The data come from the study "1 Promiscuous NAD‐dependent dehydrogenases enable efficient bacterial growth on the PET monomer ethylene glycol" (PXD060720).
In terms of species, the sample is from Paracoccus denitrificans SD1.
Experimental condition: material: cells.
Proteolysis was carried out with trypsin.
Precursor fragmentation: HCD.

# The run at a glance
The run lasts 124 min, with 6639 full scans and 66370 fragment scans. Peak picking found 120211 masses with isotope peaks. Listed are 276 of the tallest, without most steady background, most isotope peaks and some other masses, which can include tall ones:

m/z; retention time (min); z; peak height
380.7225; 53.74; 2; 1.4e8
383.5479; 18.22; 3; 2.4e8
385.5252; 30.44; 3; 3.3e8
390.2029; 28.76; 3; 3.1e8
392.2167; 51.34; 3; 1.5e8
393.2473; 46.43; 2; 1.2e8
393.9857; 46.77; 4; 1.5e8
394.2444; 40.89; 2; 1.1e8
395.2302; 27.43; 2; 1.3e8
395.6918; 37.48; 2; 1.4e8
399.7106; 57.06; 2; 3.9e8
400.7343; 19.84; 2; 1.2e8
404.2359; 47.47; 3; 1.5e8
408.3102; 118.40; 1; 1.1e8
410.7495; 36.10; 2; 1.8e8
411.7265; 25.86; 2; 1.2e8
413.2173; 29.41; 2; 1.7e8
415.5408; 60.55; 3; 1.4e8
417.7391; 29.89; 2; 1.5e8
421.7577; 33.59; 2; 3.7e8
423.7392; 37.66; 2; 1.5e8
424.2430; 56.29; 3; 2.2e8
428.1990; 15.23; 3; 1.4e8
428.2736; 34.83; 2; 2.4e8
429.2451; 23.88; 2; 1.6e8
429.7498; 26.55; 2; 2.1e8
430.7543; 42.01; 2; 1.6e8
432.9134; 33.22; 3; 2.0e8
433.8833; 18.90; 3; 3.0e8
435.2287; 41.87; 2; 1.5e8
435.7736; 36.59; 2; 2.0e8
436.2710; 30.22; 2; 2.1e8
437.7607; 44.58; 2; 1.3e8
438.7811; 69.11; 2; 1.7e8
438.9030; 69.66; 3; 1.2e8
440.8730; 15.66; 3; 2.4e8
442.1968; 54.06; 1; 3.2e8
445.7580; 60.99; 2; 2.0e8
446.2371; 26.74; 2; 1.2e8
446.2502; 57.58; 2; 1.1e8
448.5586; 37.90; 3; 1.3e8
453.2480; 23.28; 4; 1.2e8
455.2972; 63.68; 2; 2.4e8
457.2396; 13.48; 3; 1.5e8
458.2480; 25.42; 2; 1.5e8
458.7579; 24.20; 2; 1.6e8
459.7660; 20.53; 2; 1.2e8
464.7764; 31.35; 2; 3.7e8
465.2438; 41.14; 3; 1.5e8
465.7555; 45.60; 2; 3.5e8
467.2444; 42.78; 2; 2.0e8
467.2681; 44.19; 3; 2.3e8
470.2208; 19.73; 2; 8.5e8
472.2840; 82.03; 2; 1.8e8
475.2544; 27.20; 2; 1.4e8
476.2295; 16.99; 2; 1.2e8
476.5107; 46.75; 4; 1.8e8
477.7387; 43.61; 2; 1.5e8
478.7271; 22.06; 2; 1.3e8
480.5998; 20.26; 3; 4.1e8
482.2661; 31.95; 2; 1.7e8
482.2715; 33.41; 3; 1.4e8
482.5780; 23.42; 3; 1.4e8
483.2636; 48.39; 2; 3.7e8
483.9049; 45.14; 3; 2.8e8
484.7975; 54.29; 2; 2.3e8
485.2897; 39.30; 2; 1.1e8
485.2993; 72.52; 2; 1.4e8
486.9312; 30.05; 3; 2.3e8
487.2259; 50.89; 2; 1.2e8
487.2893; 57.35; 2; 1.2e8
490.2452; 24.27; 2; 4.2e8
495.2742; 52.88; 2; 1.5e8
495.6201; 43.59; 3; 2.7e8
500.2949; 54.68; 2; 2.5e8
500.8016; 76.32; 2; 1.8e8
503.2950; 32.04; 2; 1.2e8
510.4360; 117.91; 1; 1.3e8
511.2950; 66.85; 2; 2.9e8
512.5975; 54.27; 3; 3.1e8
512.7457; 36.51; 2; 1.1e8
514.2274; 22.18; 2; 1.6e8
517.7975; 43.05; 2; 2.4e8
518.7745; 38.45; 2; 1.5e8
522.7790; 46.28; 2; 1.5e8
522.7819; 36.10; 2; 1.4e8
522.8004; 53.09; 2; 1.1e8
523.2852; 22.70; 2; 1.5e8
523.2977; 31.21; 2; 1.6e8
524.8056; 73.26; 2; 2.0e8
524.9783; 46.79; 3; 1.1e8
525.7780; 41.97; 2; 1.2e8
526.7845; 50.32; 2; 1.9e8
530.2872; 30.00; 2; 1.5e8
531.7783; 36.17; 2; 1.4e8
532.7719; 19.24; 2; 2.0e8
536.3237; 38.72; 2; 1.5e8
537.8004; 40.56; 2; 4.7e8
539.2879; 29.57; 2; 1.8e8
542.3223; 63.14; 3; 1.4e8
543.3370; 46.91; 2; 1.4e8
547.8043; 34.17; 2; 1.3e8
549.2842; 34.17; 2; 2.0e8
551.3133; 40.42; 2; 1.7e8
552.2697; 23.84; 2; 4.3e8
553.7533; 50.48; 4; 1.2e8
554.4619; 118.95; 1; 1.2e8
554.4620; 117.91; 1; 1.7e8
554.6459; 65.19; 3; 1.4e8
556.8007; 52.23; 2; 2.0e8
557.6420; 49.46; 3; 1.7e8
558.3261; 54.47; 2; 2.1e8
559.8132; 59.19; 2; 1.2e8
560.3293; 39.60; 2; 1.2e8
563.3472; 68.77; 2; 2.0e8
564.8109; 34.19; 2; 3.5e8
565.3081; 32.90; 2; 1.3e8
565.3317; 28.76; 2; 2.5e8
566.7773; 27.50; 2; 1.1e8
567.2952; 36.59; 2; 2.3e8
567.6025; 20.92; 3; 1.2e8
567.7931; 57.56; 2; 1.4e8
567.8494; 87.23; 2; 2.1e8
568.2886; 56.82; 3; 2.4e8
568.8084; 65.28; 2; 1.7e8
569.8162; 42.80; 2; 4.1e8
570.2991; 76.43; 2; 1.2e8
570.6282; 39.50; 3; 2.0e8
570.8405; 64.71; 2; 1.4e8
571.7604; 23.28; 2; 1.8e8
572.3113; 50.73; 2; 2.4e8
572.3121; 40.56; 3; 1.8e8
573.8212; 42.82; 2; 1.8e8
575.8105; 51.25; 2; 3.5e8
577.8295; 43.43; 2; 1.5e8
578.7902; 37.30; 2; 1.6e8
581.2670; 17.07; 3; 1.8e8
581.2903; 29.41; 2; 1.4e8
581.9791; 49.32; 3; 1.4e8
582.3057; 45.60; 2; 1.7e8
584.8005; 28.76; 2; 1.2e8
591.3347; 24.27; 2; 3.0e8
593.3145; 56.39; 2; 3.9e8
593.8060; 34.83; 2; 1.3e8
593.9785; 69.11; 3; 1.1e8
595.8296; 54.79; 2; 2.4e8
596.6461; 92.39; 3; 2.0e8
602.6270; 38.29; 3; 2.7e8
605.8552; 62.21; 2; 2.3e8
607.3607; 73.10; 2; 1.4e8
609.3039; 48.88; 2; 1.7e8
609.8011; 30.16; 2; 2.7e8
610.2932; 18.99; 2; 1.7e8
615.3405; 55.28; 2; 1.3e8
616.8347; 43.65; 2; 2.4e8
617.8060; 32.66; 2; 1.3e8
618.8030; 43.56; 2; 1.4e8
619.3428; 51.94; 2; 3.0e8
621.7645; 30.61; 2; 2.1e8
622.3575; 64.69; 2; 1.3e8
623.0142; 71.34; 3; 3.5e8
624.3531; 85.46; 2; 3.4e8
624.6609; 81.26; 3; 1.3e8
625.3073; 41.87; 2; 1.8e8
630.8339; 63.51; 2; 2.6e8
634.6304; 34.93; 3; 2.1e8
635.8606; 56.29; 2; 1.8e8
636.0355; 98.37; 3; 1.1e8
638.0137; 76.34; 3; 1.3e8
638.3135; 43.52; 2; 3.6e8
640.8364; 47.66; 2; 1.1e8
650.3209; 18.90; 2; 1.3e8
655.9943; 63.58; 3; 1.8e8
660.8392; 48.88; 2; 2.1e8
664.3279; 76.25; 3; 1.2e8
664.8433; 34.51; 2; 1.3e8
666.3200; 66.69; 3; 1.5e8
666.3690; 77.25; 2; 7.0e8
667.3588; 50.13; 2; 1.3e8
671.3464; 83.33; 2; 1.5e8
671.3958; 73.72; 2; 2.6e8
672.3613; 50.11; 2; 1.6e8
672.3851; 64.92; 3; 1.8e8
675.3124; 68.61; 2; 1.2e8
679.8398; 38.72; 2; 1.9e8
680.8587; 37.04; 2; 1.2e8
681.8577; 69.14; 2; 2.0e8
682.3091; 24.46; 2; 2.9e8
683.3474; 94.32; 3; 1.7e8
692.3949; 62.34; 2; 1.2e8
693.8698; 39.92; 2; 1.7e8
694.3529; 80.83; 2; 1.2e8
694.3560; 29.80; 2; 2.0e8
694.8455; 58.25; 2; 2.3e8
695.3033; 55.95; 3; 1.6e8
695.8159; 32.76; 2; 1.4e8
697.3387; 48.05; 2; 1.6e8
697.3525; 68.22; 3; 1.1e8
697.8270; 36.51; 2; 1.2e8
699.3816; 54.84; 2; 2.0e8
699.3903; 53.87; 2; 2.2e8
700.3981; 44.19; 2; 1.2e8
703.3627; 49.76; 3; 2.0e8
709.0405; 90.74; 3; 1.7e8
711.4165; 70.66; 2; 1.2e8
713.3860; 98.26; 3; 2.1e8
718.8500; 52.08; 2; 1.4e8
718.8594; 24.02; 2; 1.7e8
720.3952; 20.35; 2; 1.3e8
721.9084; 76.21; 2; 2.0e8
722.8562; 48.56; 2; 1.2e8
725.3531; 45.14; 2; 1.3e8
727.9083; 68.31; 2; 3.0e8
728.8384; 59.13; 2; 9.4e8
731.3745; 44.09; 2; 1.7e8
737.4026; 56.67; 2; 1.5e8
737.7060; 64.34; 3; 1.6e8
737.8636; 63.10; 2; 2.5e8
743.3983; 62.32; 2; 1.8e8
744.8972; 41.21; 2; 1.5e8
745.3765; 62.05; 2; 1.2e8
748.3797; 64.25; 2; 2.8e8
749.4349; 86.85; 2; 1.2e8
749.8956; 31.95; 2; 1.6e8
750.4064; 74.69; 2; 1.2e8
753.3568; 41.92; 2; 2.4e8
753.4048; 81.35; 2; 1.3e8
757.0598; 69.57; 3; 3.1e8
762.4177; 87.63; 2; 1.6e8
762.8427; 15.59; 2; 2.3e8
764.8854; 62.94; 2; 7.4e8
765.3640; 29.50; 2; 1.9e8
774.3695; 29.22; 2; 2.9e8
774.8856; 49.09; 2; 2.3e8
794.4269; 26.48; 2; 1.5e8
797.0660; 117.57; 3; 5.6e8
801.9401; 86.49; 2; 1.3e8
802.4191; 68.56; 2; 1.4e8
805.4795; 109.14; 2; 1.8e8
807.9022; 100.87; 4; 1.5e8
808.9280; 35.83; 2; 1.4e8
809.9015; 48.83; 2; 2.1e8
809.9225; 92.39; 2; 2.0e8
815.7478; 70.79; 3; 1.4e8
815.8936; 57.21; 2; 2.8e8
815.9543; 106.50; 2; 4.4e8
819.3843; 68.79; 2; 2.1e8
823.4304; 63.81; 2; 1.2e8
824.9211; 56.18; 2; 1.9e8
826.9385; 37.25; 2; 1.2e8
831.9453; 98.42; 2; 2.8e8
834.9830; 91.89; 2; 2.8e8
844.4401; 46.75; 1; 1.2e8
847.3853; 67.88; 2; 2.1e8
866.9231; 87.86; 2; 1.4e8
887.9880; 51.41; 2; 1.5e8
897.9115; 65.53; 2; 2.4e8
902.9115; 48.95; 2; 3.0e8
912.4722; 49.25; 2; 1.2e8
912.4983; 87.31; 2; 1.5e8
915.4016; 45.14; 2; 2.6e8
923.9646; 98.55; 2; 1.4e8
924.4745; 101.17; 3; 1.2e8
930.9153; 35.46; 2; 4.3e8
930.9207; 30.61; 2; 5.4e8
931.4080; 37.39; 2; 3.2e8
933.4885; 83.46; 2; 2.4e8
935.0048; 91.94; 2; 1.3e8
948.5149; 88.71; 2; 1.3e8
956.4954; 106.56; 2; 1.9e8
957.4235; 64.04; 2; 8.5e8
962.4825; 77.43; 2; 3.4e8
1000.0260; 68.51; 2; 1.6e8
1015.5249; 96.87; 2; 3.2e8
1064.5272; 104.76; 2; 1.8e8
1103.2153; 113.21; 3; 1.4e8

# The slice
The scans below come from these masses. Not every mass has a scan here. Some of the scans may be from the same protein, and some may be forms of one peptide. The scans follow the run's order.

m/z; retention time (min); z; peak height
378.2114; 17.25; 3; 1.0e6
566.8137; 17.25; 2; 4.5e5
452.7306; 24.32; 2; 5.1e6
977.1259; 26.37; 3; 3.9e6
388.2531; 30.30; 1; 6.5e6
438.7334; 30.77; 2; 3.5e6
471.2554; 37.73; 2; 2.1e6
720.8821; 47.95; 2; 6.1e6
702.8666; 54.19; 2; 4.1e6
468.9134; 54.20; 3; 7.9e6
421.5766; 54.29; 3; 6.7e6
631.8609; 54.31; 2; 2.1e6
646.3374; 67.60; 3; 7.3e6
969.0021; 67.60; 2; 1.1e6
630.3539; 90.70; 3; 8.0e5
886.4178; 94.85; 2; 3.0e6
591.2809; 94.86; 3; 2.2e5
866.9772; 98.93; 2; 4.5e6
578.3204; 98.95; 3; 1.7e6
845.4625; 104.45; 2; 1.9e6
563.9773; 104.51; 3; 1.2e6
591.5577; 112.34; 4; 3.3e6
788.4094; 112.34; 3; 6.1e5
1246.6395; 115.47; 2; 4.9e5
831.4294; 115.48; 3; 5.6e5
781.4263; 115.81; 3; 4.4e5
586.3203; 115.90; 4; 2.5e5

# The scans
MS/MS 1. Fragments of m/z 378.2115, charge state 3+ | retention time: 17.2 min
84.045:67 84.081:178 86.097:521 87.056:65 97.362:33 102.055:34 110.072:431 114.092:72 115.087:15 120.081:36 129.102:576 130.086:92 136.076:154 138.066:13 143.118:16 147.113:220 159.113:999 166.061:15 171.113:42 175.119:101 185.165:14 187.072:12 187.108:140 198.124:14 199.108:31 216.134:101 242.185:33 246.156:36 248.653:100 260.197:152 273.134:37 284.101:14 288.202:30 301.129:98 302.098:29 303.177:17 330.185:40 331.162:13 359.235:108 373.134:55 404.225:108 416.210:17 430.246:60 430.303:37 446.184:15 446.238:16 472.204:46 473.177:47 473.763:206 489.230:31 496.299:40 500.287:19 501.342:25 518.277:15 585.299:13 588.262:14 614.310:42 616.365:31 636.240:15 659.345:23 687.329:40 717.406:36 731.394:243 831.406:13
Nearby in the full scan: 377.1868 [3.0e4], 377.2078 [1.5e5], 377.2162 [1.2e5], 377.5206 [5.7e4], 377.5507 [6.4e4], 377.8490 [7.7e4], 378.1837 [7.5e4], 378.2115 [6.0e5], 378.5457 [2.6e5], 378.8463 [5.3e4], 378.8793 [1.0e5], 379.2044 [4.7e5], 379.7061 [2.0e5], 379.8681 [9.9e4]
Annotated peaks:
84.08: immonium K-NH3
86.10: immonium L/I
129.10: y1-H2O
130.09: y1-NH3
143.12: int AV-CO
147.11: y1
159.11: a2
171.11: int AV
187.07: int DA
187.11: b2
198.12: int SK-H2O
216.13: int SK
242.19: y2-H2O
260.20: y2
302.10: int DDA
331.16: int SKD
373.13: int DDAA
430.25: y8++
430.30: y4
473.76: y9++
501.34: y5
616.37: y6
731.39: y7
Best match: SVSKDDAAVLK
Estimated probability: 0.99
Looks chimeric with: HYGDYHALR (3+, m/z 377.85): y1 175.12, y2 288.20, b2 301.13, b4 473.18, y4 496.30, b5 636.24, y7 831.41

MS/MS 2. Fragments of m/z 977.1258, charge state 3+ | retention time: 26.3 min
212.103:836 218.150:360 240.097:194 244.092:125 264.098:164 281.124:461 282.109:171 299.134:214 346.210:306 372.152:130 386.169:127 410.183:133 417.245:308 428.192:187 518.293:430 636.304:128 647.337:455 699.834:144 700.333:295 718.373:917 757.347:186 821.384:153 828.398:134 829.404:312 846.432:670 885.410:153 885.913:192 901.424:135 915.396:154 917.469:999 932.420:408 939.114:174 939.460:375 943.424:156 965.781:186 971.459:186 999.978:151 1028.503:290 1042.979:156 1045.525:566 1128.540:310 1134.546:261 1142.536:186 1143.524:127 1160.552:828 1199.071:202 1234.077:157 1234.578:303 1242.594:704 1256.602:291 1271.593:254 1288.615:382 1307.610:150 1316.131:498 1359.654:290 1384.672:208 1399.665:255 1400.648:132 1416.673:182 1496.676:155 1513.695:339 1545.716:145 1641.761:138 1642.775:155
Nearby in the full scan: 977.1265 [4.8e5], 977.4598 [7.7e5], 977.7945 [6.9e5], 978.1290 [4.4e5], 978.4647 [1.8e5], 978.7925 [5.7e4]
Annotated peaks:
212.10: b2
218.15: y2
244.09: int EN
281.12: b3-H2O
282.11: b3-NH3
299.13: b3
346.21: y3
372.15: int QQD
386.17: int EQQ
417.25: y4
428.19: b4-H2O
518.29: y5
636.30: y12-NH3++
647.34: y6
699.83: y13-H2O++
700.33: y13-NH3++
718.37: y7
757.35: b14++
821.38: b15++
829.40: y8-NH3
846.43: y8
885.41: b16++
885.91: b16++ isotope
901.42: y17++
915.40: b8-NH3
917.47: y9
932.42: b8
939.11: y26+++
971.46: p-NH3+++
1028.50: y10-NH3
1045.53: y10
1128.54: b10
1134.55: y21++
1142.54: y11-H2O
1143.52: y11-NH3
1160.55: y11
1199.07: y22++
1234.08: y23-NH3++
1234.58: y23-NH3++ isotope
1242.59: y23++
1256.60: b11
1271.59: y12-NH3
1288.62: y12
1307.61: y24-NH3++
1316.13: y24++
1359.65: y25++
1384.67: b13
1416.67: y13
1496.68: b14-NH3
1513.70: b14
1545.72: y14
1641.76: b15
1642.78: b15 isotope
Best match: NPSFSENRPVQGAEQQDQAQAETAQAK
Estimated probability: 0.99

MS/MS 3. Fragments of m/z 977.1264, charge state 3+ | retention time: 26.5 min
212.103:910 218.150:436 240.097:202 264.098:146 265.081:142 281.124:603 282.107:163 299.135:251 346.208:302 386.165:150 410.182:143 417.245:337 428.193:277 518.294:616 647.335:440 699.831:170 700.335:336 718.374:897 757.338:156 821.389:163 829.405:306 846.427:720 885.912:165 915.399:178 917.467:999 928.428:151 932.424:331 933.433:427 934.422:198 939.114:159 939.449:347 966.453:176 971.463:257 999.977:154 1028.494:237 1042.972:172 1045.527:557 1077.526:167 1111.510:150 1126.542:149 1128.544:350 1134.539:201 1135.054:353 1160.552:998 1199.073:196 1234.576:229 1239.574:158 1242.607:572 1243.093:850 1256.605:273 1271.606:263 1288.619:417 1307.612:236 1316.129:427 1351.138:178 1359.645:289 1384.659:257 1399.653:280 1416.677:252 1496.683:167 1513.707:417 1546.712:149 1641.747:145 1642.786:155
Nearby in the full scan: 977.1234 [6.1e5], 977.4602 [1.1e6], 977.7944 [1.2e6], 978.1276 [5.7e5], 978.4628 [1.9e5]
Same precursor as scan 2 and at about the same time. The peaks in common include that scan's y11, y12, y13, y21++, y22++, y24++, y25++ and y26+++.
Annotated peaks:
212.10: b2
218.15: y2
281.12: b3-H2O
282.11: b3-NH3
299.14: b3
346.21: y3
386.17: int EQQ
417.25: y4
428.19: b4-H2O
518.29: y5
647.34: y6
699.83: y13-H2O++
718.37: y7
821.39: b15++
829.41: y8-NH3
846.43: y8
915.40: b8-NH3
917.47: y9
932.42: b8
934.42: b17-NH3++
939.11: y26+++
939.45: y26+++ isotope
1028.49: y10-NH3
1045.53: y10
1077.53: y20++
1111.51: b10-NH3
1128.54: b10
1134.54: y21++
1160.55: y11
1199.07: y22++
1239.57: b11-NH3
1256.61: b11
1288.62: y12
1307.61: y24-NH3++
1316.13: y24++
1351.14: y25-NH3++
1359.65: y25++
1384.66: b13
1399.65: y13-NH3
1416.68: y13
1496.68: b14-NH3
1513.71: b14
1641.75: b15
Best match: NPSFSENRPVQGAEQQDQAQAETAQAK
Estimated probability: 0.99

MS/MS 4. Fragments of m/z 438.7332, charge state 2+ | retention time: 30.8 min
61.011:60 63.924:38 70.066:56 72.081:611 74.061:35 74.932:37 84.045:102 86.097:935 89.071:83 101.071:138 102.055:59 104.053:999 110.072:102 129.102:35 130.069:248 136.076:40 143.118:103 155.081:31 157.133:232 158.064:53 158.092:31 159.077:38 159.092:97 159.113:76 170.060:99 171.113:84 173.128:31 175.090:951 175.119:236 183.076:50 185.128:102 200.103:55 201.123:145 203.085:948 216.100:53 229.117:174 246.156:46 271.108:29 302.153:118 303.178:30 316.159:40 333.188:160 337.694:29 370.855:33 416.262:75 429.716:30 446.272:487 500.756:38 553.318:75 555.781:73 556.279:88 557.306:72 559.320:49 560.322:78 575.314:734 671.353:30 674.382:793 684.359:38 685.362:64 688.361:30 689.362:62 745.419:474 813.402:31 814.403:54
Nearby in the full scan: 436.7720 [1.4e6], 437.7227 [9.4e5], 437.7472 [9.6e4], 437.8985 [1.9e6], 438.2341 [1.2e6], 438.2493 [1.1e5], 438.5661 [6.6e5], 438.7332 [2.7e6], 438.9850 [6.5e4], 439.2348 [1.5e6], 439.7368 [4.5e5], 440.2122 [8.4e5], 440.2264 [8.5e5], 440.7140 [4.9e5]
Annotated peaks:
72.08: immonium V
84.05: immonium E-H2O
86.10: immonium L/I
102.06: immonium E
104.05: immonium M
143.12: int AV-CO
158.09: y1-NH3
159.08: int SA
171.11: int AV
173.13: int LS-CO
175.09: a2
175.12: y1
201.12: int LS
203.09: b2
229.12: int VE
246.16: y2
302.15: b3
316.16: y3-NH3
333.19: y3
337.69: y6++
446.27: y4
557.31: y5-H2O
575.31: y5
674.38: y6
745.42: y7
Best match: MAVELSAR
Estimated probability: 0.99

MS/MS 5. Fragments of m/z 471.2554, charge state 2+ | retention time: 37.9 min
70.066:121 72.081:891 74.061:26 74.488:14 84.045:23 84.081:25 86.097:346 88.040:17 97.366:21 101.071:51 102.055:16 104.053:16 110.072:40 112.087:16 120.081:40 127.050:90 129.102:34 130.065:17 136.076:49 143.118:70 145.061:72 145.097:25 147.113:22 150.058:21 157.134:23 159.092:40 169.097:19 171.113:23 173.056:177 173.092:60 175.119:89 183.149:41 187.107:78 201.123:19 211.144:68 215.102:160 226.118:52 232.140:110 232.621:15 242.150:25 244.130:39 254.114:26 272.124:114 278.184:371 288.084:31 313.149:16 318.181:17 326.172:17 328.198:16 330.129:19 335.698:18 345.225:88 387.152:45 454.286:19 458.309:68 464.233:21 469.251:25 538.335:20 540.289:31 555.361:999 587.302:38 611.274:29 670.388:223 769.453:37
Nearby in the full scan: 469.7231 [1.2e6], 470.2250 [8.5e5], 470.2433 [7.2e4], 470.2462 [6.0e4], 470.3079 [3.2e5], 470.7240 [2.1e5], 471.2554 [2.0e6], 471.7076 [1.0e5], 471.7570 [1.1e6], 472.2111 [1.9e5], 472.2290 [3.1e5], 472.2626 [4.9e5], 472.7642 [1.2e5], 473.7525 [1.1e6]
Annotated peaks:
70.07: immonium P
72.08: immonium V
86.10: immonium L/I
88.04: immonium D
112.09: immonium R-NH3
143.12: int IG-CO
145.06: a2
171.11: int IG
173.06: b2
175.12: y1
183.15: int PL-CO
187.11: int DV-CO
211.14: int PL
215.10: int DV
232.14: y2
244.13: a3
254.11: b3-H2O
272.12: b3
278.18: y5++
326.17: int DPL
328.20: y3-NH3
330.13: int DVD
335.70: y6++
345.23: y3
387.15: b4
458.31: y4
538.34: y5-NH3
555.36: y5
670.39: y6
769.45: y7
Best match: GDVDPLIGR
Estimated probability: 0.99

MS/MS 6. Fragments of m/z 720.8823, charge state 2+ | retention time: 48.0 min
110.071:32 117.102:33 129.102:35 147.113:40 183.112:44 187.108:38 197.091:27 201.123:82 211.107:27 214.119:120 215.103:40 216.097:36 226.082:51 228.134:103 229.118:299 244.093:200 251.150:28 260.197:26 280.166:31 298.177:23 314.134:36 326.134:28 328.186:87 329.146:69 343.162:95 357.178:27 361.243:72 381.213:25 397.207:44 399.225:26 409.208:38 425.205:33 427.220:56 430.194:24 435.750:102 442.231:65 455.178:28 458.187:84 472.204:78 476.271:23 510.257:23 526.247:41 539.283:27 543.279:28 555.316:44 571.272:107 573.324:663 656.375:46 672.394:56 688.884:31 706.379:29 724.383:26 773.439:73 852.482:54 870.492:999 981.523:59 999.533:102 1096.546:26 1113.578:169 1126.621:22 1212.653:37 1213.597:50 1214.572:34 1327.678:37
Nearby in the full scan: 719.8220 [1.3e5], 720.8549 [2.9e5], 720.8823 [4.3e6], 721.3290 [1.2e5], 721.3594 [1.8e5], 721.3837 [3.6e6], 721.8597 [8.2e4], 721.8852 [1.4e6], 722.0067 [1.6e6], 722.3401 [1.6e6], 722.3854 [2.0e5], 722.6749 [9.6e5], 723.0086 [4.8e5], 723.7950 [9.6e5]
Annotated peaks:
129.10: y1-H2O
147.11: y1
187.11: int DV-CO
201.12: a2
211.11: b2-H2O
214.12: int VN
215.10: int DV
216.10: int NE-CO
226.08: int NE-H2O
229.12: b2
244.09: int NE
260.20: y2
280.17: int PTV-H2O
298.18: int PTV
314.13: int PDT
328.19: b3
329.15: int DVN
343.16: int VNE
361.24: y3
425.21: b4-NH3
427.22: int EPTV
435.75: y8++
442.23: b4
458.19: int DVNE
476.27: y4
510.26: int PTVPD
543.28: a5
555.32: y5-H2O
571.27: b5
573.32: y5
672.39: y6
773.44: y7
852.48: y8-H2O
870.49: y8
981.52: y9-H2O
999.53: y9
1096.55: y10-NH3
1113.58: y10
1212.65: y11
1327.68: y12
Best match: IDVNEPTVPDTIK
Estimated probability: 0.99

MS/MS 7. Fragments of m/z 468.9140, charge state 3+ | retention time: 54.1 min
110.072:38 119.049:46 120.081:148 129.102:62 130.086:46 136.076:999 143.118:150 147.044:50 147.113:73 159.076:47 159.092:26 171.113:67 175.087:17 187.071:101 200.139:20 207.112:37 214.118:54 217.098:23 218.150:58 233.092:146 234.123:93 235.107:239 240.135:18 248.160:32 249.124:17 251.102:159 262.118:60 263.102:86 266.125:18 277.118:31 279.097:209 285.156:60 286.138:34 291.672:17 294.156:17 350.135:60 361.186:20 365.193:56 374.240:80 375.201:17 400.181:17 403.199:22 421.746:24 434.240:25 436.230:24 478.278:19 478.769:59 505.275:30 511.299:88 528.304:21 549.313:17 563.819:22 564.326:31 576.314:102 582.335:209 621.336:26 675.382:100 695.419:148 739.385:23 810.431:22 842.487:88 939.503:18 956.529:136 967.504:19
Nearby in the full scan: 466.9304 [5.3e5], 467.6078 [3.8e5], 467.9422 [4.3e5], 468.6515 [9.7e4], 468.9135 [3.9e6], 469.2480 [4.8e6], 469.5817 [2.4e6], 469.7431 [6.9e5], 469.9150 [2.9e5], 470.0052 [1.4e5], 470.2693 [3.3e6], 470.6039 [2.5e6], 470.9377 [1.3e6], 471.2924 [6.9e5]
Annotated peaks:
110.07: immonium H
120.08: immonium F
129.10: y1-H2O
130.09: y1-NH3
136.08: immonium Y
143.12: int AV-CO
147.11: y1
159.08: int DA-CO
171.11: int AV
187.07: int DA
200.14: y2-H2O
214.12: int VN
218.15: y2
234.12: int NF-CO
251.10: a2
262.12: int NF
266.13: int AHG
279.10: b2
285.16: int AVN
286.14: int DAV
291.67: y6++
294.16: int HGV
350.14: b3
361.19: int VNF
365.19: int AHGV
374.24: y4
375.20: int NFI
400.18: int DAVN
421.75: y8++
478.77: y9++
511.30: y5
528.30: y10++
563.82: y11++
582.34: y6
621.34: y12++
695.42: y7
842.49: y8
939.50: y9-NH3
956.53: y9
Best match: YDAVNFIAHGVAK
Estimated probability: 0.99

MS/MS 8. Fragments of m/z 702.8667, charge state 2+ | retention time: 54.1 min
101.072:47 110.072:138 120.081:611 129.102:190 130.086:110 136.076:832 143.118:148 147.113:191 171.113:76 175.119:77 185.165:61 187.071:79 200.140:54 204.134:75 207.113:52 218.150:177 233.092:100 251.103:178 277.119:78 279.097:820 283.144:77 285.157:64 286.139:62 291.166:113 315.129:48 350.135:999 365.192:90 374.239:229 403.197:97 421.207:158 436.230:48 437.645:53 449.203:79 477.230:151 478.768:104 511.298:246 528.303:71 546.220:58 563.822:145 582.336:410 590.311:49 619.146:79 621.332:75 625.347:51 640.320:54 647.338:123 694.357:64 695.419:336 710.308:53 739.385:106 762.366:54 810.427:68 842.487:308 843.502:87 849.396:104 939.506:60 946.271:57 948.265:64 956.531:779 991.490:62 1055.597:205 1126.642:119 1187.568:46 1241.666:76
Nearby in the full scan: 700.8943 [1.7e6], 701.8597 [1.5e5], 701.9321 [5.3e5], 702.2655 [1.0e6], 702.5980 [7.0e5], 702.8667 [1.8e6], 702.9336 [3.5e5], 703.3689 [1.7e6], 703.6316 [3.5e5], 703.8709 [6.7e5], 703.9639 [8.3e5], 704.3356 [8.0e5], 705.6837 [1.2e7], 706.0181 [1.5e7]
The same neutral mass as scan 7, at another charge and at about the same time. Shared peaks include scan 7's y6, y7, y8, y9, y9++, y10++, y11++ and y12++.
Annotated peaks:
110.07: immonium H
120.08: immonium F
129.10: y1-H2O
130.09: y1-NH3
136.08: immonium Y
143.12: int AV-CO
147.11: y1
171.11: int AV
187.07: int DA
200.14: y2-H2O
218.15: y2
251.10: a2
279.10: b2
285.16: int AVN
286.14: int DAV
350.14: b3
365.19: int AHGV
374.24: y4
421.21: a4
449.20: b4
478.77: y9++
511.30: y5
528.30: y10++
546.22: b5-NH3
563.82: y11++
582.34: y6
621.33: y12++
694.36: p-NH3++
695.42: y7
710.31: b6
842.49: y8
939.51: y9-NH3
956.53: y9
1055.60: y10
1126.64: y11
1241.67: y12
Best match: YDAVNFIAHGVAK
Estimated probability: 0.99

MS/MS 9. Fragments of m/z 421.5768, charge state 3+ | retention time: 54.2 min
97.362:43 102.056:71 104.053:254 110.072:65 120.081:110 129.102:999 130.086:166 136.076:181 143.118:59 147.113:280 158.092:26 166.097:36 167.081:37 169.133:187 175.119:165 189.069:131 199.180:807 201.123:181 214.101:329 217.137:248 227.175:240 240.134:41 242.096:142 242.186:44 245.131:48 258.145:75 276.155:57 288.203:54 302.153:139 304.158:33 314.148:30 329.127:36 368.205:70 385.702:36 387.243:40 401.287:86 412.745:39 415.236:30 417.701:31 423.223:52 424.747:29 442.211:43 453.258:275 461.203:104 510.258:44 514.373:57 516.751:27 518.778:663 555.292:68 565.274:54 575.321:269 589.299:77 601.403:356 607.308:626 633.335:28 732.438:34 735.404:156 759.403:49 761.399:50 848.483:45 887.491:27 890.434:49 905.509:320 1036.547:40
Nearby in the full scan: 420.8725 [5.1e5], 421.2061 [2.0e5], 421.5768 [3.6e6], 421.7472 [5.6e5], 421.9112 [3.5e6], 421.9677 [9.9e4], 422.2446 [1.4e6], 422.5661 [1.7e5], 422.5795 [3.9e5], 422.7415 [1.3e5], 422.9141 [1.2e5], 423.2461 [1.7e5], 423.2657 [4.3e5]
Annotated peaks:
102.06: immonium E
104.05: immonium M
120.08: immonium F
129.10: y1-H2O
130.09: y1-NH3
147.11: y1
189.07: int MG
199.18: a2
217.14: int LM-CO
227.18: b2
242.19: int LK
245.13: int LM
258.15: y2-H2O
276.16: y2
302.15: int LMG
304.16: y5++
368.21: y6++
387.24: a4
415.24: b4
423.22: y3
424.75: y7++
453.26: y8++
461.20: int PSFE
510.26: y4
518.78: y9++
575.32: y10++
589.30: y5-H2O
607.31: y5
735.40: y6
848.48: y7
887.49: y8-H2O
905.51: y8
1036.55: y9
Best match: ILMGLKPSFEK
Estimated probability: 0.99

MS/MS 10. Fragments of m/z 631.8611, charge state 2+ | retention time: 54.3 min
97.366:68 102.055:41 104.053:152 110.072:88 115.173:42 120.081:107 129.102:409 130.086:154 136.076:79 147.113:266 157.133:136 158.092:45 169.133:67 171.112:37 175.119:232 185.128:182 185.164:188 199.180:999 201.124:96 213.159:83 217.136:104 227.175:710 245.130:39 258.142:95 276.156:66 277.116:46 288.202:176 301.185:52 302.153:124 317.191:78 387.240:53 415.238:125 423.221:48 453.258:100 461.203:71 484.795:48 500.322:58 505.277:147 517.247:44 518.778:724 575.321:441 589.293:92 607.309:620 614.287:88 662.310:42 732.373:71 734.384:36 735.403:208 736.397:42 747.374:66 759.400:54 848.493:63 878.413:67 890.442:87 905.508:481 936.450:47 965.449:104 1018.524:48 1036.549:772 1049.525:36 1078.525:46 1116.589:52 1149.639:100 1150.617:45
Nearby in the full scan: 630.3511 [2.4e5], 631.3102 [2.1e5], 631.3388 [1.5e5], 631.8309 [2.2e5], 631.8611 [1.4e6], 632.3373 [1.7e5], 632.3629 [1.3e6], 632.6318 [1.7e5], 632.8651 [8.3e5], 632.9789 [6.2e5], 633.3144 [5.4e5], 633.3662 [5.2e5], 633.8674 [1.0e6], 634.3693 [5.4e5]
The same neutral mass as scan 9, at another charge and at about the same time. Shared peaks include scan 9's y5, y6, y7, y8, y8++, y9, y9++ and y10++.
Annotated peaks:
102.06: immonium E
104.05: immonium M
120.08: immonium F
129.10: y1-H2O
130.09: y1-NH3
147.11: y1
171.11: int GL
199.18: a2
217.14: int LM-CO
227.18: b2
245.13: int LM
258.14: y2-H2O
276.16: y2
277.12: int FE
302.15: int LMG
387.24: a4
415.24: b4
423.22: y3
453.26: y8++
461.20: int PSFE
518.78: y9++
575.32: y10++
589.29: y5-H2O
607.31: y5
735.40: y6
848.49: y7
905.51: y8
1036.55: y9
1149.64: y10
Best match: ILMGLKPSFEK
Estimated probability: 0.99

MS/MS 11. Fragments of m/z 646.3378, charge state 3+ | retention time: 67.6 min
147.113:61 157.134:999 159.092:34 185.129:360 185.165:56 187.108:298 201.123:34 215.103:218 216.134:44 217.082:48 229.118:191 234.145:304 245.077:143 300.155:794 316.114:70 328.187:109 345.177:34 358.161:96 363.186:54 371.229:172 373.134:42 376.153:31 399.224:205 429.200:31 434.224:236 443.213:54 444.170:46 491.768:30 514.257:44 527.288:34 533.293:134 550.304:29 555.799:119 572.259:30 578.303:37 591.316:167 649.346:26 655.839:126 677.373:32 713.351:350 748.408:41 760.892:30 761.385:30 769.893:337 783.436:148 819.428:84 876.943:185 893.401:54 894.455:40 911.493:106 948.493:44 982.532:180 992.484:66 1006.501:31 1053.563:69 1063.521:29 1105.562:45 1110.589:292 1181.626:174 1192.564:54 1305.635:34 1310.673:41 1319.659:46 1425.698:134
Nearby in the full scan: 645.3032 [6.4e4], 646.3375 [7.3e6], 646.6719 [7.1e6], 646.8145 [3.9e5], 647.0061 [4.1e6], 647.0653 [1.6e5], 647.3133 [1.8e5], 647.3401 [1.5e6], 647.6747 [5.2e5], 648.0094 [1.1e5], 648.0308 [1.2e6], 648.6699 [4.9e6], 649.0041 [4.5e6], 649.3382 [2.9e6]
Annotated peaks:
147.11: y1
157.13: a2
185.13: b2
187.11: int DV-CO
201.12: int ID-CO
215.10: int DV
216.13: y2-H2O
217.08: int ES
229.12: int ID
234.15: y2
245.08: int DE
300.16: b3
316.11: int DEA
328.19: int IDV
345.18: y3-H2O
358.16: int IDE
363.19: y3
371.23: a4
373.13: int DEAG
399.22: b4
429.20: int IDEA
434.22: y4
443.21: int DVID
491.77: y9++
527.29: y10++
533.29: y5
555.80: y11++
591.32: y12++
655.84: y13++
713.35: y14++
760.89: y15-H2O++
761.39: y15-NH3++
769.89: y15++
783.44: y7
819.43: y16++
876.94: y17++
911.49: y8
982.53: y9
1053.56: y10
1110.59: y11
1181.63: y12
1310.67: y13
1425.70: y14
Best match: AIDVIDEAGAAQHLVAESK
Estimated probability: 0.99

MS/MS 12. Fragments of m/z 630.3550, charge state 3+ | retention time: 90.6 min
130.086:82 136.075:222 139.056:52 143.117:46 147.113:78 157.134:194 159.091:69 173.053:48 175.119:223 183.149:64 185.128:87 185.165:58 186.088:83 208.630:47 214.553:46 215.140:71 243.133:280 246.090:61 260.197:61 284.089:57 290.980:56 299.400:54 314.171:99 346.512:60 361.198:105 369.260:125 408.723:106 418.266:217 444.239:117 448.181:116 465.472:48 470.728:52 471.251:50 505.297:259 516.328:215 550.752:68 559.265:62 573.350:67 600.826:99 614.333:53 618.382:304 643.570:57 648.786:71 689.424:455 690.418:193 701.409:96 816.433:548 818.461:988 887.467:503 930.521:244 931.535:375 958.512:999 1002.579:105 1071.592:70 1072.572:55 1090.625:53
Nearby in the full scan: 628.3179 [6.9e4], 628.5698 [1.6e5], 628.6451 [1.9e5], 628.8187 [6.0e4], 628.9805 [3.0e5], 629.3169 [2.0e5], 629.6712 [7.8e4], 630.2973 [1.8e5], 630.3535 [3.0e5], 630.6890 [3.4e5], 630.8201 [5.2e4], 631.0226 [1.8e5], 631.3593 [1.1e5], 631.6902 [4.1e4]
Annotated peaks:
130.09: y1-NH3
147.11: y1
157.13: int AI-CO
185.13: int AI
186.09: int GQ
215.14: int IE-CO
243.13: int IE
260.20: y2
314.17: int AIE
369.26: b3
408.72: b7++
418.27: y4
444.24: b8++
448.18: int FGQD
471.25: b9-NH3++
505.30: y5
516.33: b4
573.35: b5
600.83: b11++
618.38: y6
689.42: y7
701.41: b6
816.43: b7
818.46: y8
887.47: b8
930.52: a9
931.54: y9
958.51: b9
1002.58: y10
1071.59: b10
Best match: RLVFGQDAAIEALSSAIK
Estimated probability: 0.99

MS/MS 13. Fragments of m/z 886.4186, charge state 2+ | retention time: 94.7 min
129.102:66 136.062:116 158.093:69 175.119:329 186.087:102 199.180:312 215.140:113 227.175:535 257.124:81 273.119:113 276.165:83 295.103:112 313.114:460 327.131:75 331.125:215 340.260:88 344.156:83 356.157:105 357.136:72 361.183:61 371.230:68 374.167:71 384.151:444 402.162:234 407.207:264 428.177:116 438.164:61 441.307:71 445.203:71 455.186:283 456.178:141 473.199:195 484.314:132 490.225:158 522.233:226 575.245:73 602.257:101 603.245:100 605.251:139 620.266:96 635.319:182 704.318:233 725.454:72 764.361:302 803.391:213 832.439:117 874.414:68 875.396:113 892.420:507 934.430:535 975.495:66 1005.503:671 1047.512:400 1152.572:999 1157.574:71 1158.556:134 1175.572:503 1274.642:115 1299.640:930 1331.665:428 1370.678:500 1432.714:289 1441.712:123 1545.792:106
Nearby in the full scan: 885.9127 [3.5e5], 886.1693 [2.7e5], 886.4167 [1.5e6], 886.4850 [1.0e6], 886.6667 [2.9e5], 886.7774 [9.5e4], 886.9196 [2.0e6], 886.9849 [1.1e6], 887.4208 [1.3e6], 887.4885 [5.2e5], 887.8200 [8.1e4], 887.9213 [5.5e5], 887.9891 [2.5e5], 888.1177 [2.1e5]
Annotated peaks:
158.09: y1-NH3
175.12: y1
186.09: int NA
257.12: int NAA
273.12: int SNA
276.17: y2
313.11: b3-H2O
331.13: b3
344.16: int SNAA
374.17: a4
384.15: b4-H2O
402.16: b4
407.21: y3
445.20: a5
455.19: b5-H2O
473.20: b5
522.23: y4
602.26: b6-H2O
603.25: b6-NH3
620.27: b6
635.32: y5
764.36: y6
874.41: y7-H2O
875.40: y7-NH3
892.42: y7
1005.50: y8
1152.57: y9
1299.64: y10
1370.68: y11
1441.71: y12
Best match: ESNAAFFLQELDMTR
Estimated probability: 0.99

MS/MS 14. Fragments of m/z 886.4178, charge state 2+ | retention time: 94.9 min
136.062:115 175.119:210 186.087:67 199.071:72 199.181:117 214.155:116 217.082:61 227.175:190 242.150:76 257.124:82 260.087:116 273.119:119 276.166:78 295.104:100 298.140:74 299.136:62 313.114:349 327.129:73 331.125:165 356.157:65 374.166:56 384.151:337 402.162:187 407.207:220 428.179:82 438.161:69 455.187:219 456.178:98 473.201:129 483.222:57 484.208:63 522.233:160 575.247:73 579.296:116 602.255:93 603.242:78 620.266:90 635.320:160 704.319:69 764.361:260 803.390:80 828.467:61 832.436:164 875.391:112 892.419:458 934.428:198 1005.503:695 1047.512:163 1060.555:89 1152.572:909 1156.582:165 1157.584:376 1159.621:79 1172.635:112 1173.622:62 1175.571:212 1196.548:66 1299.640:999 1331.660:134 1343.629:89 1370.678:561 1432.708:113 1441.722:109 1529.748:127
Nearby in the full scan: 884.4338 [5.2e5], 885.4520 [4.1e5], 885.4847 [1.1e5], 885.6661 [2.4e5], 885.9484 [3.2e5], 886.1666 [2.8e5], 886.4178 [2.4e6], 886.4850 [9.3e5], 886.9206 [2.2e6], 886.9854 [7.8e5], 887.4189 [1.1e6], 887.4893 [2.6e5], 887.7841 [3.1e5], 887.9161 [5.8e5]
The same precursor as scan 13 and at about the same time. The peaks in common include scan 13's y5, y6, y7, y8, y9, y10, y11 and y12.
Annotated peaks:
175.12: y1
186.09: int NA
199.07: b2-H2O
214.16: int LQ-CO
217.08: b2
242.15: int LQ
257.12: int NAA
273.12: int SNA
276.17: y2
313.11: b3-H2O
331.13: b3
374.17: a4
384.15: b4-H2O
402.16: b4
407.21: y3
455.19: b5-H2O
456.18: b5-NH3
473.20: b5
522.23: y4
602.26: b6-H2O
603.24: b6-NH3
620.27: b6
635.32: y5
764.36: y6
875.39: y7-NH3
892.42: y7
1005.50: y8
1152.57: y9
1299.64: y10
1370.68: y11
1441.72: y12
Best match: ESNAAFFLQELDMTR
Estimated probability: 0.99

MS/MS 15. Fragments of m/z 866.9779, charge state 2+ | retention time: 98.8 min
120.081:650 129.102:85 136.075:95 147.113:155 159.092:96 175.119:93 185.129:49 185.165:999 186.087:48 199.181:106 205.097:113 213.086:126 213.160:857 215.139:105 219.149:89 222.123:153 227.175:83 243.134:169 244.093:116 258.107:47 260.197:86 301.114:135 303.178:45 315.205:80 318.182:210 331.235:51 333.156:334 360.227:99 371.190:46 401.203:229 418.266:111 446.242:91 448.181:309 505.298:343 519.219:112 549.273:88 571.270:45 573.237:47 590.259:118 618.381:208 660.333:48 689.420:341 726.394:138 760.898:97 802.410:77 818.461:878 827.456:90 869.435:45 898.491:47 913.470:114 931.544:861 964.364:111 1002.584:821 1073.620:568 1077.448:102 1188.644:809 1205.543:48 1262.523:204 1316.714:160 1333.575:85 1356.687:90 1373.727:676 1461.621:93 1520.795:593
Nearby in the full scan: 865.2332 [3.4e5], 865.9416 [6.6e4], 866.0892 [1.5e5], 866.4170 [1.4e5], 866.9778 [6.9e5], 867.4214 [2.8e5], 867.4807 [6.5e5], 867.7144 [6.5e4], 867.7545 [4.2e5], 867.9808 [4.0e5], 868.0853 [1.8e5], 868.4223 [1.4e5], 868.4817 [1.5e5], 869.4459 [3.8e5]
Compared with scan 12, this peptide measures about 156.10 Da lighter. Shared peaks include scan 12's y2, y4, y5, y6, y7, y8, y9 and y10. Shifted by that mass: that scan's b3 to 213.16 (b2 here), b4 to 360.23 (b3 here), b7 to 660.33 (b6 here), b9 to 802.41 (b8 here).
Annotated peaks:
120.08: immonium F
129.10: y1-H2O
147.11: y1
185.13: int AI
185.17: a2
186.09: int GQ
205.10: int FG
213.16: b2
215.14: int IE-CO
243.13: int IE
244.09: int QD
258.11: int DAA
260.20: y2
301.11: int GQD
331.24: y3
333.16: int FGQ
360.23: b3
371.19: int DAAI
401.20: int EALS
418.27: y4
448.18: int FGQD
505.30: y5
618.38: y6
660.33: b6
689.42: y7
760.90: y15++
802.41: b8
818.46: y8
931.54: y9
1002.58: y10
1073.62: y11
1188.64: y12
1316.71: y13
1373.73: y14
1520.80: y15
Best match: LVFGQDAAIEALSSAIK
Estimated probability: 0.99

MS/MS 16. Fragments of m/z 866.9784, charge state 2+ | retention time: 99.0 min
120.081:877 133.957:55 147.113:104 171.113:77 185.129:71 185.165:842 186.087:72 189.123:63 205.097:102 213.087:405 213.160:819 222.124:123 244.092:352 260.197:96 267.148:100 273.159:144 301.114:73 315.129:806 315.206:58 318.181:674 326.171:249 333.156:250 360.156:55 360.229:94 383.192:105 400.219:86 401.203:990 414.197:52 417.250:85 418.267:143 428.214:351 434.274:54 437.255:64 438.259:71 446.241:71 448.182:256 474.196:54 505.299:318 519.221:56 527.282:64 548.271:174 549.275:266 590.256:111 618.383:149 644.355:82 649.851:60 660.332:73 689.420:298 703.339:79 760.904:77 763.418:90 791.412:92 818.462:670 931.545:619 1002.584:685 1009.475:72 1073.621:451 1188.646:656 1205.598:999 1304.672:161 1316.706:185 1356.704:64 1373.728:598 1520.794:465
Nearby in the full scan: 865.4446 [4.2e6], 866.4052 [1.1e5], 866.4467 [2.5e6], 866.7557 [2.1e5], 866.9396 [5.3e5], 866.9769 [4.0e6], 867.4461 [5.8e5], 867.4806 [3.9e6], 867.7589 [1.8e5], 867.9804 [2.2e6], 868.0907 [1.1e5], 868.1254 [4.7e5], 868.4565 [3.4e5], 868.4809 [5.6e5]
Same precursor as scan 15 and at about the same time. Shared peaks include that scan's y9, y10, y11, y12, y13, y14, y15 and y15++.
Annotated peaks:
120.08: immonium F
147.11: y1
185.13: int AI
185.17: a2
186.09: int GQ
205.10: int FG
213.16: b2
244.09: int QD
260.20: y2
301.11: int GQD
315.13: int QDA
333.16: int FGQ
360.23: b3
401.20: int EALS
417.25: b4
418.27: y4
448.18: int FGQD
505.30: y5
618.38: y6
649.85: y13-H2O++
660.33: b6
689.42: y7
760.90: y15++
818.46: y8
931.55: y9
1002.58: y10
1073.62: y11
1188.65: y12
1316.71: y13
1356.70: y14-NH3
1373.73: y14
1520.79: y15
Best match: LVFGQDAAIEALSSAIK
Estimated probability: 0.99

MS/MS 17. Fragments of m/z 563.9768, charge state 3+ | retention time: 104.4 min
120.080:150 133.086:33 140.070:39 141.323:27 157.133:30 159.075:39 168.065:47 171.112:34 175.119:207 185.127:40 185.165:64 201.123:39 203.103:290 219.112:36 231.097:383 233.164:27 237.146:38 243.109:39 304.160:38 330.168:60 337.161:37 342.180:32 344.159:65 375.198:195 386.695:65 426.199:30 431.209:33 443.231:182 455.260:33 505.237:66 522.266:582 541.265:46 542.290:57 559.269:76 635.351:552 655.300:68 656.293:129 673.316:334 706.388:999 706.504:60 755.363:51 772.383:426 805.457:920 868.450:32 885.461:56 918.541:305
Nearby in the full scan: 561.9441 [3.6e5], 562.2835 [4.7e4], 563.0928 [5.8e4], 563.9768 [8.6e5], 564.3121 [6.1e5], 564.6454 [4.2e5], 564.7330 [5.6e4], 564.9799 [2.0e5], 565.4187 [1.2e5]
Annotated peaks:
120.08: immonium F
157.13: int AI-CO
159.08: int TG
171.11: int VA
175.12: y1
185.13: int AI
201.12: int VT
203.10: a2
219.11: int FA
231.10: b2
243.11: int GAN
304.16: y2
330.17: b3
375.20: y3
431.21: b4
505.24: y4-NH3
522.27: y4
541.27: b6-H2O
559.27: b6
635.35: y5
655.30: b7-H2O
656.29: b7-NH3
673.32: b7
706.39: y6
755.36: b8-NH3
772.38: b8
805.46: y7
868.45: b9-NH3
885.46: b9
918.54: y8
Best match: TEVTGANVLVAIFAER
Estimated probability: 0.99

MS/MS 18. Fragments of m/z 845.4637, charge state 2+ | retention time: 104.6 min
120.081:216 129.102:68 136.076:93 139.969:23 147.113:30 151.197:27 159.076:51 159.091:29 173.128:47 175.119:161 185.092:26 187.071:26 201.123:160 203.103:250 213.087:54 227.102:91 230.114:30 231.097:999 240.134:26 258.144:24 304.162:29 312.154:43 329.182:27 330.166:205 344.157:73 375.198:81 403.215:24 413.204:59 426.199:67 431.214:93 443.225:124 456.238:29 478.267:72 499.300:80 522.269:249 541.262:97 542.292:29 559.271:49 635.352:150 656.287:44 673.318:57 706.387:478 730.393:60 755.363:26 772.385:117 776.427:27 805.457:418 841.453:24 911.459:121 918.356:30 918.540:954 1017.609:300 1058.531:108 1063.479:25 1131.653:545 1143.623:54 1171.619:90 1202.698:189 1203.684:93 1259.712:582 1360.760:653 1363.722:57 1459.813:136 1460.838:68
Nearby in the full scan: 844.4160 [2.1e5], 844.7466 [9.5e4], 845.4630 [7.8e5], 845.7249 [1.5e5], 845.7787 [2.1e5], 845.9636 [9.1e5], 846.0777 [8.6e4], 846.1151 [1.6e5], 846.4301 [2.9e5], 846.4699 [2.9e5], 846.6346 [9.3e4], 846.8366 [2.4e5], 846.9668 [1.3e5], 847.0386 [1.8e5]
Same neutral mass as scan 17, in a different charge state and at about the same time. The peaks in common include that scan's y1, y2, y3, y4, y5, y6, y7 and y8.
Annotated peaks:
120.08: immonium F
159.08: int TG
173.13: int VT-CO
175.12: y1
201.12: int VT
203.10: a2
213.09: b2-H2O
230.11: int TGA
231.10: b2
240.13: int VTG-H2O
258.14: int VTG
304.16: y2
312.15: b3-H2O
329.18: int VTGA
330.17: b3
344.16: int TGAN
375.20: y3
413.20: b4-H2O
431.21: b4
522.27: y4
541.26: b6-H2O
559.27: b6
635.35: y5
656.29: b7-NH3
673.32: b7
706.39: y6
755.36: b8-NH3
772.39: b8
805.46: y7
918.54: y8
1017.61: y9
1131.65: y10
1202.70: y11
1259.71: y12
1360.76: y13
Best match: TEVTGANVLVAIFAER
Estimated probability: 0.99

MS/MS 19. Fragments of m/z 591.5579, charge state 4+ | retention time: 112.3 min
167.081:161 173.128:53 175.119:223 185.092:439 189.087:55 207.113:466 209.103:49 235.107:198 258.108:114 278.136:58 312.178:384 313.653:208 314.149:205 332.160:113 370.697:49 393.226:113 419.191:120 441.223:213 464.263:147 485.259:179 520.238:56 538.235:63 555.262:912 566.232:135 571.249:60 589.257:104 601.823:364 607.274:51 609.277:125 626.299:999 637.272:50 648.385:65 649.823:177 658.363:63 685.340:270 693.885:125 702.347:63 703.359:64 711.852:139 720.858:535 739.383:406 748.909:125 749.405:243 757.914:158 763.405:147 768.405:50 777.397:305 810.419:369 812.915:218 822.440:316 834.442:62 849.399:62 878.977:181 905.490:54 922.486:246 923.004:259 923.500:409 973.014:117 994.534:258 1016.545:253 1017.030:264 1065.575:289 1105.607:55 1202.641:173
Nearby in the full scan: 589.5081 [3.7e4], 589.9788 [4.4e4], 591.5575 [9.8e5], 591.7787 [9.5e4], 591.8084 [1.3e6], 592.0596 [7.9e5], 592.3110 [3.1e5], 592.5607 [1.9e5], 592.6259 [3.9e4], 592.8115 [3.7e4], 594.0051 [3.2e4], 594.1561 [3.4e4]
Annotated peaks:
167.08: b2-H2O
175.12: y1
185.09: b2
189.09: int ST
207.11: int SF-CO
209.10: int HA
235.11: int SF
258.11: int EQ
278.14: y4++
312.18: y2
313.65: y5++
314.15: b3-H2O
332.16: b3
393.23: int AIHA
419.19: b4
441.22: y3
520.24: b5
538.24: y4-NH3
555.26: y4
589.26: b6-H2O
601.82: y11++
607.27: b6
609.28: y5-NH3
626.30: y5
649.82: b12++
658.36: y12++
685.34: b13++
693.89: y13++
702.35: b7-H2O
711.85: b14-H2O++
720.86: b14++
739.38: y6
748.91: y14-H2O++
749.41: y14-NH3++
757.91: y14++
768.41: b15-H2O++
777.40: b15++
810.42: y7
812.92: b16++
822.44: y15++
849.40: b8
878.98: y16++
905.49: y8-H2O
922.49: y17++
923.50: y8
973.01: y18++
994.53: y9
1016.55: y19++
1065.58: y10
1202.64: y11
Best match: PSFSTSLEQAIHAALALANEHR
Estimated probability: 0.99

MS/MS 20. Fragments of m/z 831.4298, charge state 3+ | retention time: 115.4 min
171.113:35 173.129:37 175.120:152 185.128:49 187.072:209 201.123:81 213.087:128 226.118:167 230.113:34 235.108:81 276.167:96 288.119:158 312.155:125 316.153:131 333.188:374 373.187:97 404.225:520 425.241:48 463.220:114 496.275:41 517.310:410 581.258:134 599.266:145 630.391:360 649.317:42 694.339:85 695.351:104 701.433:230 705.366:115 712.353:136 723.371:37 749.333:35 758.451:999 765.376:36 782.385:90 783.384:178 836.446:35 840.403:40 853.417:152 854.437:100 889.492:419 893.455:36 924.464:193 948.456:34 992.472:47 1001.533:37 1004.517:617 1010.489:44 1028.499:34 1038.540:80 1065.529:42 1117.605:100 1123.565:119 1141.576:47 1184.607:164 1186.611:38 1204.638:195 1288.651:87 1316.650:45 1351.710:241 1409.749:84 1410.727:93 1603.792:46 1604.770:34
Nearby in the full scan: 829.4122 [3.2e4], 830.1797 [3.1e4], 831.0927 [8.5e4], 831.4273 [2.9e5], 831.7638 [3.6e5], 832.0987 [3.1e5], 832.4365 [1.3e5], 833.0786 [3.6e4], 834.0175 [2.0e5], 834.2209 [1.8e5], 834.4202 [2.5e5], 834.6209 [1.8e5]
Annotated peaks:
173.13: int SL-CO
175.12: y1
185.13: int LA
187.07: b2
201.12: int SL
213.09: int PD
230.11: int AGT
235.11: int FS
276.17: y2
288.12: b3
312.16: int PDV
316.15: int SLD
333.19: y3
404.23: y4
425.24: int PDVL
463.22: int FSLD
496.28: int PDVLA
517.31: y5
581.26: b6-H2O
599.27: b6
630.39: y6
694.34: b7-H2O
701.43: y7
712.35: b7
758.45: y8
765.38: b8-H2O
783.38: b8
840.40: b9
889.49: y9
1004.52: y10
1010.49: b11-H2O
1028.50: b11
1117.61: y11
1123.57: b12-H2O
1141.58: b12
1186.61: y12-H2O
1204.64: y12
1288.65: b13
1351.71: y13
1603.79: b16
Best match: GETPDVLAGSTIFSLDMGALLAGTR
Estimated probability: 0.99

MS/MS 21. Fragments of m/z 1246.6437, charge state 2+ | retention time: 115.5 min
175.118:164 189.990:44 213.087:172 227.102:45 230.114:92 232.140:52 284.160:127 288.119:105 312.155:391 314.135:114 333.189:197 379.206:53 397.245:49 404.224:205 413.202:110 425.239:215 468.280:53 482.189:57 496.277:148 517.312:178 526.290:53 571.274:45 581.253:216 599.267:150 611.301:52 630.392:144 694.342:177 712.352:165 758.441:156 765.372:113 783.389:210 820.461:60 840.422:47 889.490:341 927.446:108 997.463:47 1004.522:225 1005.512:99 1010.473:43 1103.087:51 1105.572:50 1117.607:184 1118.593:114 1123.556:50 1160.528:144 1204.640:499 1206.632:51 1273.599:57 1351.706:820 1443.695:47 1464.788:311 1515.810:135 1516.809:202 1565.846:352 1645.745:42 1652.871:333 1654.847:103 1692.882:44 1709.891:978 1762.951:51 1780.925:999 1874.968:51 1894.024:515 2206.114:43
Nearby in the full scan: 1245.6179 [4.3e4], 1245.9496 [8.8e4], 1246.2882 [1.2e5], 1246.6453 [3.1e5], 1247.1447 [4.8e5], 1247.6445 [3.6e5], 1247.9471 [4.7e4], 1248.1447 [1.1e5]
Same neutral mass as scan 20, at another charge and at about the same time. The peaks in common include scan 20's y4, y5, y6, y9, y10, y11, y12 and y13.
Annotated peaks:
175.12: y1
213.09: int PD
230.11: int AGT
288.12: b3
312.16: int PDV
314.14: int TPD
333.19: y3
404.22: y4
413.20: int TPDV
425.24: int PDVL
482.19: b5-H2O
496.28: int PDVLA
517.31: y5
571.27: a6
581.25: b6-H2O
599.27: b6
630.39: y6
694.34: b7-H2O
712.35: b7
765.37: b8-H2O
783.39: b8
840.42: b9
889.49: y9
927.45: b10
1004.52: y10
1010.47: b11-H2O
1103.09: y22++
1117.61: y11
1123.56: b12-H2O
1204.64: y12
1351.71: y13
1464.79: y14
1565.85: y15
1652.87: y16
1692.88: y17-NH3
1709.89: y17
1780.93: y18
1894.02: y19
Best match: GETPDVLAGSTIFSLDMGALLAGTR
Estimated probability: 0.99

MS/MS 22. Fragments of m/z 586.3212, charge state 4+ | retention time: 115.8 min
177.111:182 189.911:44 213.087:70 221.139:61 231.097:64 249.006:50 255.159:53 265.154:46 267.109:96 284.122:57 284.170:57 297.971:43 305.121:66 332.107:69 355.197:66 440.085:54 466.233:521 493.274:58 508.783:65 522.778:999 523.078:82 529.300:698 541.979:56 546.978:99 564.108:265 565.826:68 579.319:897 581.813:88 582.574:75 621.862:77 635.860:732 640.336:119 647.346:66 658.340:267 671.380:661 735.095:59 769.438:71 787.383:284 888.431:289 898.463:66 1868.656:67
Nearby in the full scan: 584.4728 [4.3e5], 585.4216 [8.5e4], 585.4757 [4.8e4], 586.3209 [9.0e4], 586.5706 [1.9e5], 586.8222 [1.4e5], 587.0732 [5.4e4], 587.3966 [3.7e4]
Annotated peaks:
213.09: int PD
231.10: int TE
265.15: y5++
267.11: b2
284.12: int PDA
466.23: b8++
493.27: int LEHL
522.78: b9++
529.30: y5
579.32: b10++
581.81: p-H2O++++
635.86: b11++
640.34: y6-H2O
647.35: b6-H2O
658.34: y6
671.38: b12++
769.44: b14-H2O++
787.38: y7
888.43: y8
Best match: HELATLEHLLLALTEEPDAVK
Estimated probability: 0.99

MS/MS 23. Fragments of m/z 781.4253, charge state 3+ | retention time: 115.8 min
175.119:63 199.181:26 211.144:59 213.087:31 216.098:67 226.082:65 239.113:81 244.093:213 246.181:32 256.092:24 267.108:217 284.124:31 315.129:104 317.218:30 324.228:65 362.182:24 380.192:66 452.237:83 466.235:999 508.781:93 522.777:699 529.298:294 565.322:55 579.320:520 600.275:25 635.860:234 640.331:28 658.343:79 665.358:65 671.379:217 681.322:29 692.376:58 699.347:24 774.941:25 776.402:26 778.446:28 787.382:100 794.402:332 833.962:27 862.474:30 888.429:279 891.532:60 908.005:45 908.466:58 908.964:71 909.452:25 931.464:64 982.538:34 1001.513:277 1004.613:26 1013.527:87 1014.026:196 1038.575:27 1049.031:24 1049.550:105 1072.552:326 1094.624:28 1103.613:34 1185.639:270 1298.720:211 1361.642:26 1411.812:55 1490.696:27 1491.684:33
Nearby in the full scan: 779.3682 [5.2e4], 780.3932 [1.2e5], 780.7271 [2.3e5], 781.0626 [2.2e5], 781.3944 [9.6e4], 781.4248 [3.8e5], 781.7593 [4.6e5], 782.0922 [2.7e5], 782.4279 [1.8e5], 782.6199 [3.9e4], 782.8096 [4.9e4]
Same neutral mass as scan 22, in a different charge state and at about the same time. Recurring here: that scan's b9++, b10++, b11++, b12++, y5, y6, y7 and y8.
Annotated peaks:
213.09: int PD
239.11: a2
246.18: y2
267.11: b2
284.12: int PDA
317.22: y3
362.18: b3-H2O
380.19: b3
466.24: b8++
522.78: b9++
529.30: y5
579.32: b10++
635.86: b11++
640.33: y6-H2O
658.34: y6
665.36: b6
671.38: b12++
774.94: y14++
778.45: b14++
787.38: y7
794.40: b7
833.96: b15-H2O++
888.43: y8
931.46: b8
1001.51: y9
1013.53: b18++
1014.03: b18++ isotope
1038.58: y19++
1072.55: y10
1185.64: y11
1298.72: y12
1411.81: y13
Best match: HELATLEHLLLALTEEPDAVK
Estimated probability: 0.99

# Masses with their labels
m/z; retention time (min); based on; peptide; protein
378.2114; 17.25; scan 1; SVSKDDAAVLK; ATP-dependent Clp protease, ATP-binding subunit clpA (A1B8N4)
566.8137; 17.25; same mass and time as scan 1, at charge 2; SVSKDDAAVLK; ATP-dependent Clp protease, ATP-binding subunit clpA (A1B8N4)
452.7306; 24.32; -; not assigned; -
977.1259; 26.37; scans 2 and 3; NPSFSENRPVQGAEQQDQAQAETAQAK; ATP-dependent Clp protease, ATP-binding subunit clpA (A1B8N4)
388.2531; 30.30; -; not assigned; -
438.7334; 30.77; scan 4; MAVELSAR; ATP-dependent Clp protease, ATP-binding subunit clpA (A1B8N4)
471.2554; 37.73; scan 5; GDVDPLIGR; ATP-dependent Clp protease, ATP-binding subunit clpA (A1B8N4)
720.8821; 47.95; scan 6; IDVNEPTVPDTIK; ATP-dependent Clp protease, ATP-binding subunit clpA (A1B8N4)
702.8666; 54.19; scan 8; YDAVNFIAHGVAK; ATP-dependent Clp protease, ATP-binding subunit clpA (A1B8N4)
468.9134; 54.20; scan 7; YDAVNFIAHGVAK; ATP-dependent Clp protease, ATP-binding subunit clpA (A1B8N4)
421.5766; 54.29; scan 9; ILMGLKPSFEK; ATP-dependent Clp protease, ATP-binding subunit clpA (A1B8N4)
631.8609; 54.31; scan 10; ILMGLKPSFEK; ATP-dependent Clp protease, ATP-binding subunit clpA (A1B8N4)
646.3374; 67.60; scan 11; AIDVIDEAGAAQHLVAESK; ATP-dependent Clp protease, ATP-binding subunit clpA (A1B8N4)
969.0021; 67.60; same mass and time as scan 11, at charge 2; AIDVIDEAGAAQHLVAESK; ATP-dependent Clp protease, ATP-binding subunit clpA (A1B8N4)
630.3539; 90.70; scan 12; RLVFGQDAAIEALSSAIK; ATP-dependent Clp protease, ATP-binding subunit clpA (A1B8N4)
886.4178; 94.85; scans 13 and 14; ESNAAFFLQELDMTR; ATP-dependent Clp protease, ATP-binding subunit clpA (A1B8N4)
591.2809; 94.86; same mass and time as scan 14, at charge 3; ESNAAFFLQELDMTR; ATP-dependent Clp protease, ATP-binding subunit clpA (A1B8N4)
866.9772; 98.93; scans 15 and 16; LVFGQDAAIEALSSAIK; ATP-dependent Clp protease, ATP-binding subunit clpA (A1B8N4)
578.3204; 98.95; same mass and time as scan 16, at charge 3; LVFGQDAAIEALSSAIK; ATP-dependent Clp protease, ATP-binding subunit clpA (A1B8N4)
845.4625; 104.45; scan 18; TEVTGANVLVAIFAER; ATP-dependent Clp protease, ATP-binding subunit clpA (A1B8N4)
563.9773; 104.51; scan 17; TEVTGANVLVAIFAER; ATP-dependent Clp protease, ATP-binding subunit clpA (A1B8N4)
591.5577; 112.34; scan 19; PSFSTSLEQAIHAALALANEHR; ATP-dependent Clp protease, ATP-binding subunit clpA (A1B8N4)
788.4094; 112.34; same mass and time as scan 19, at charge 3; PSFSTSLEQAIHAALALANEHR; ATP-dependent Clp protease, ATP-binding subunit clpA (A1B8N4)
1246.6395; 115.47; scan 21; GETPDVLAGSTIFSLDMGALLAGTR; ATP-dependent Clp protease, ATP-binding subunit clpA (A1B8N4)
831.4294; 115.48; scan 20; GETPDVLAGSTIFSLDMGALLAGTR; ATP-dependent Clp protease, ATP-binding subunit clpA (A1B8N4)
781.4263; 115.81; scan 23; HELATLEHLLLALTEEPDAVK; ATP-dependent Clp protease, ATP-binding subunit clpA (A1B8N4)
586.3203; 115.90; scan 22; HELATLEHLLLALTEEPDAVK; ATP-dependent Clp protease, ATP-binding subunit clpA (A1B8N4)

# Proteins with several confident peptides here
- Scans 1, 2, 3, 4, 5, 6, 7, 8, 9, 10, 11, 12, 13, 14, 15, 16, 17, 18, 19, 20, 21, 22 and 23: 15 peptides of ATP-dependent Clp protease, ATP-binding subunit clpA (Pden_3812, A1B8N4). These scans cover residues 2-44, 103-173, 192-200, 243-267, 353-376, 389-396, 407-425, 449-459 and 467-484 of its 772 residues.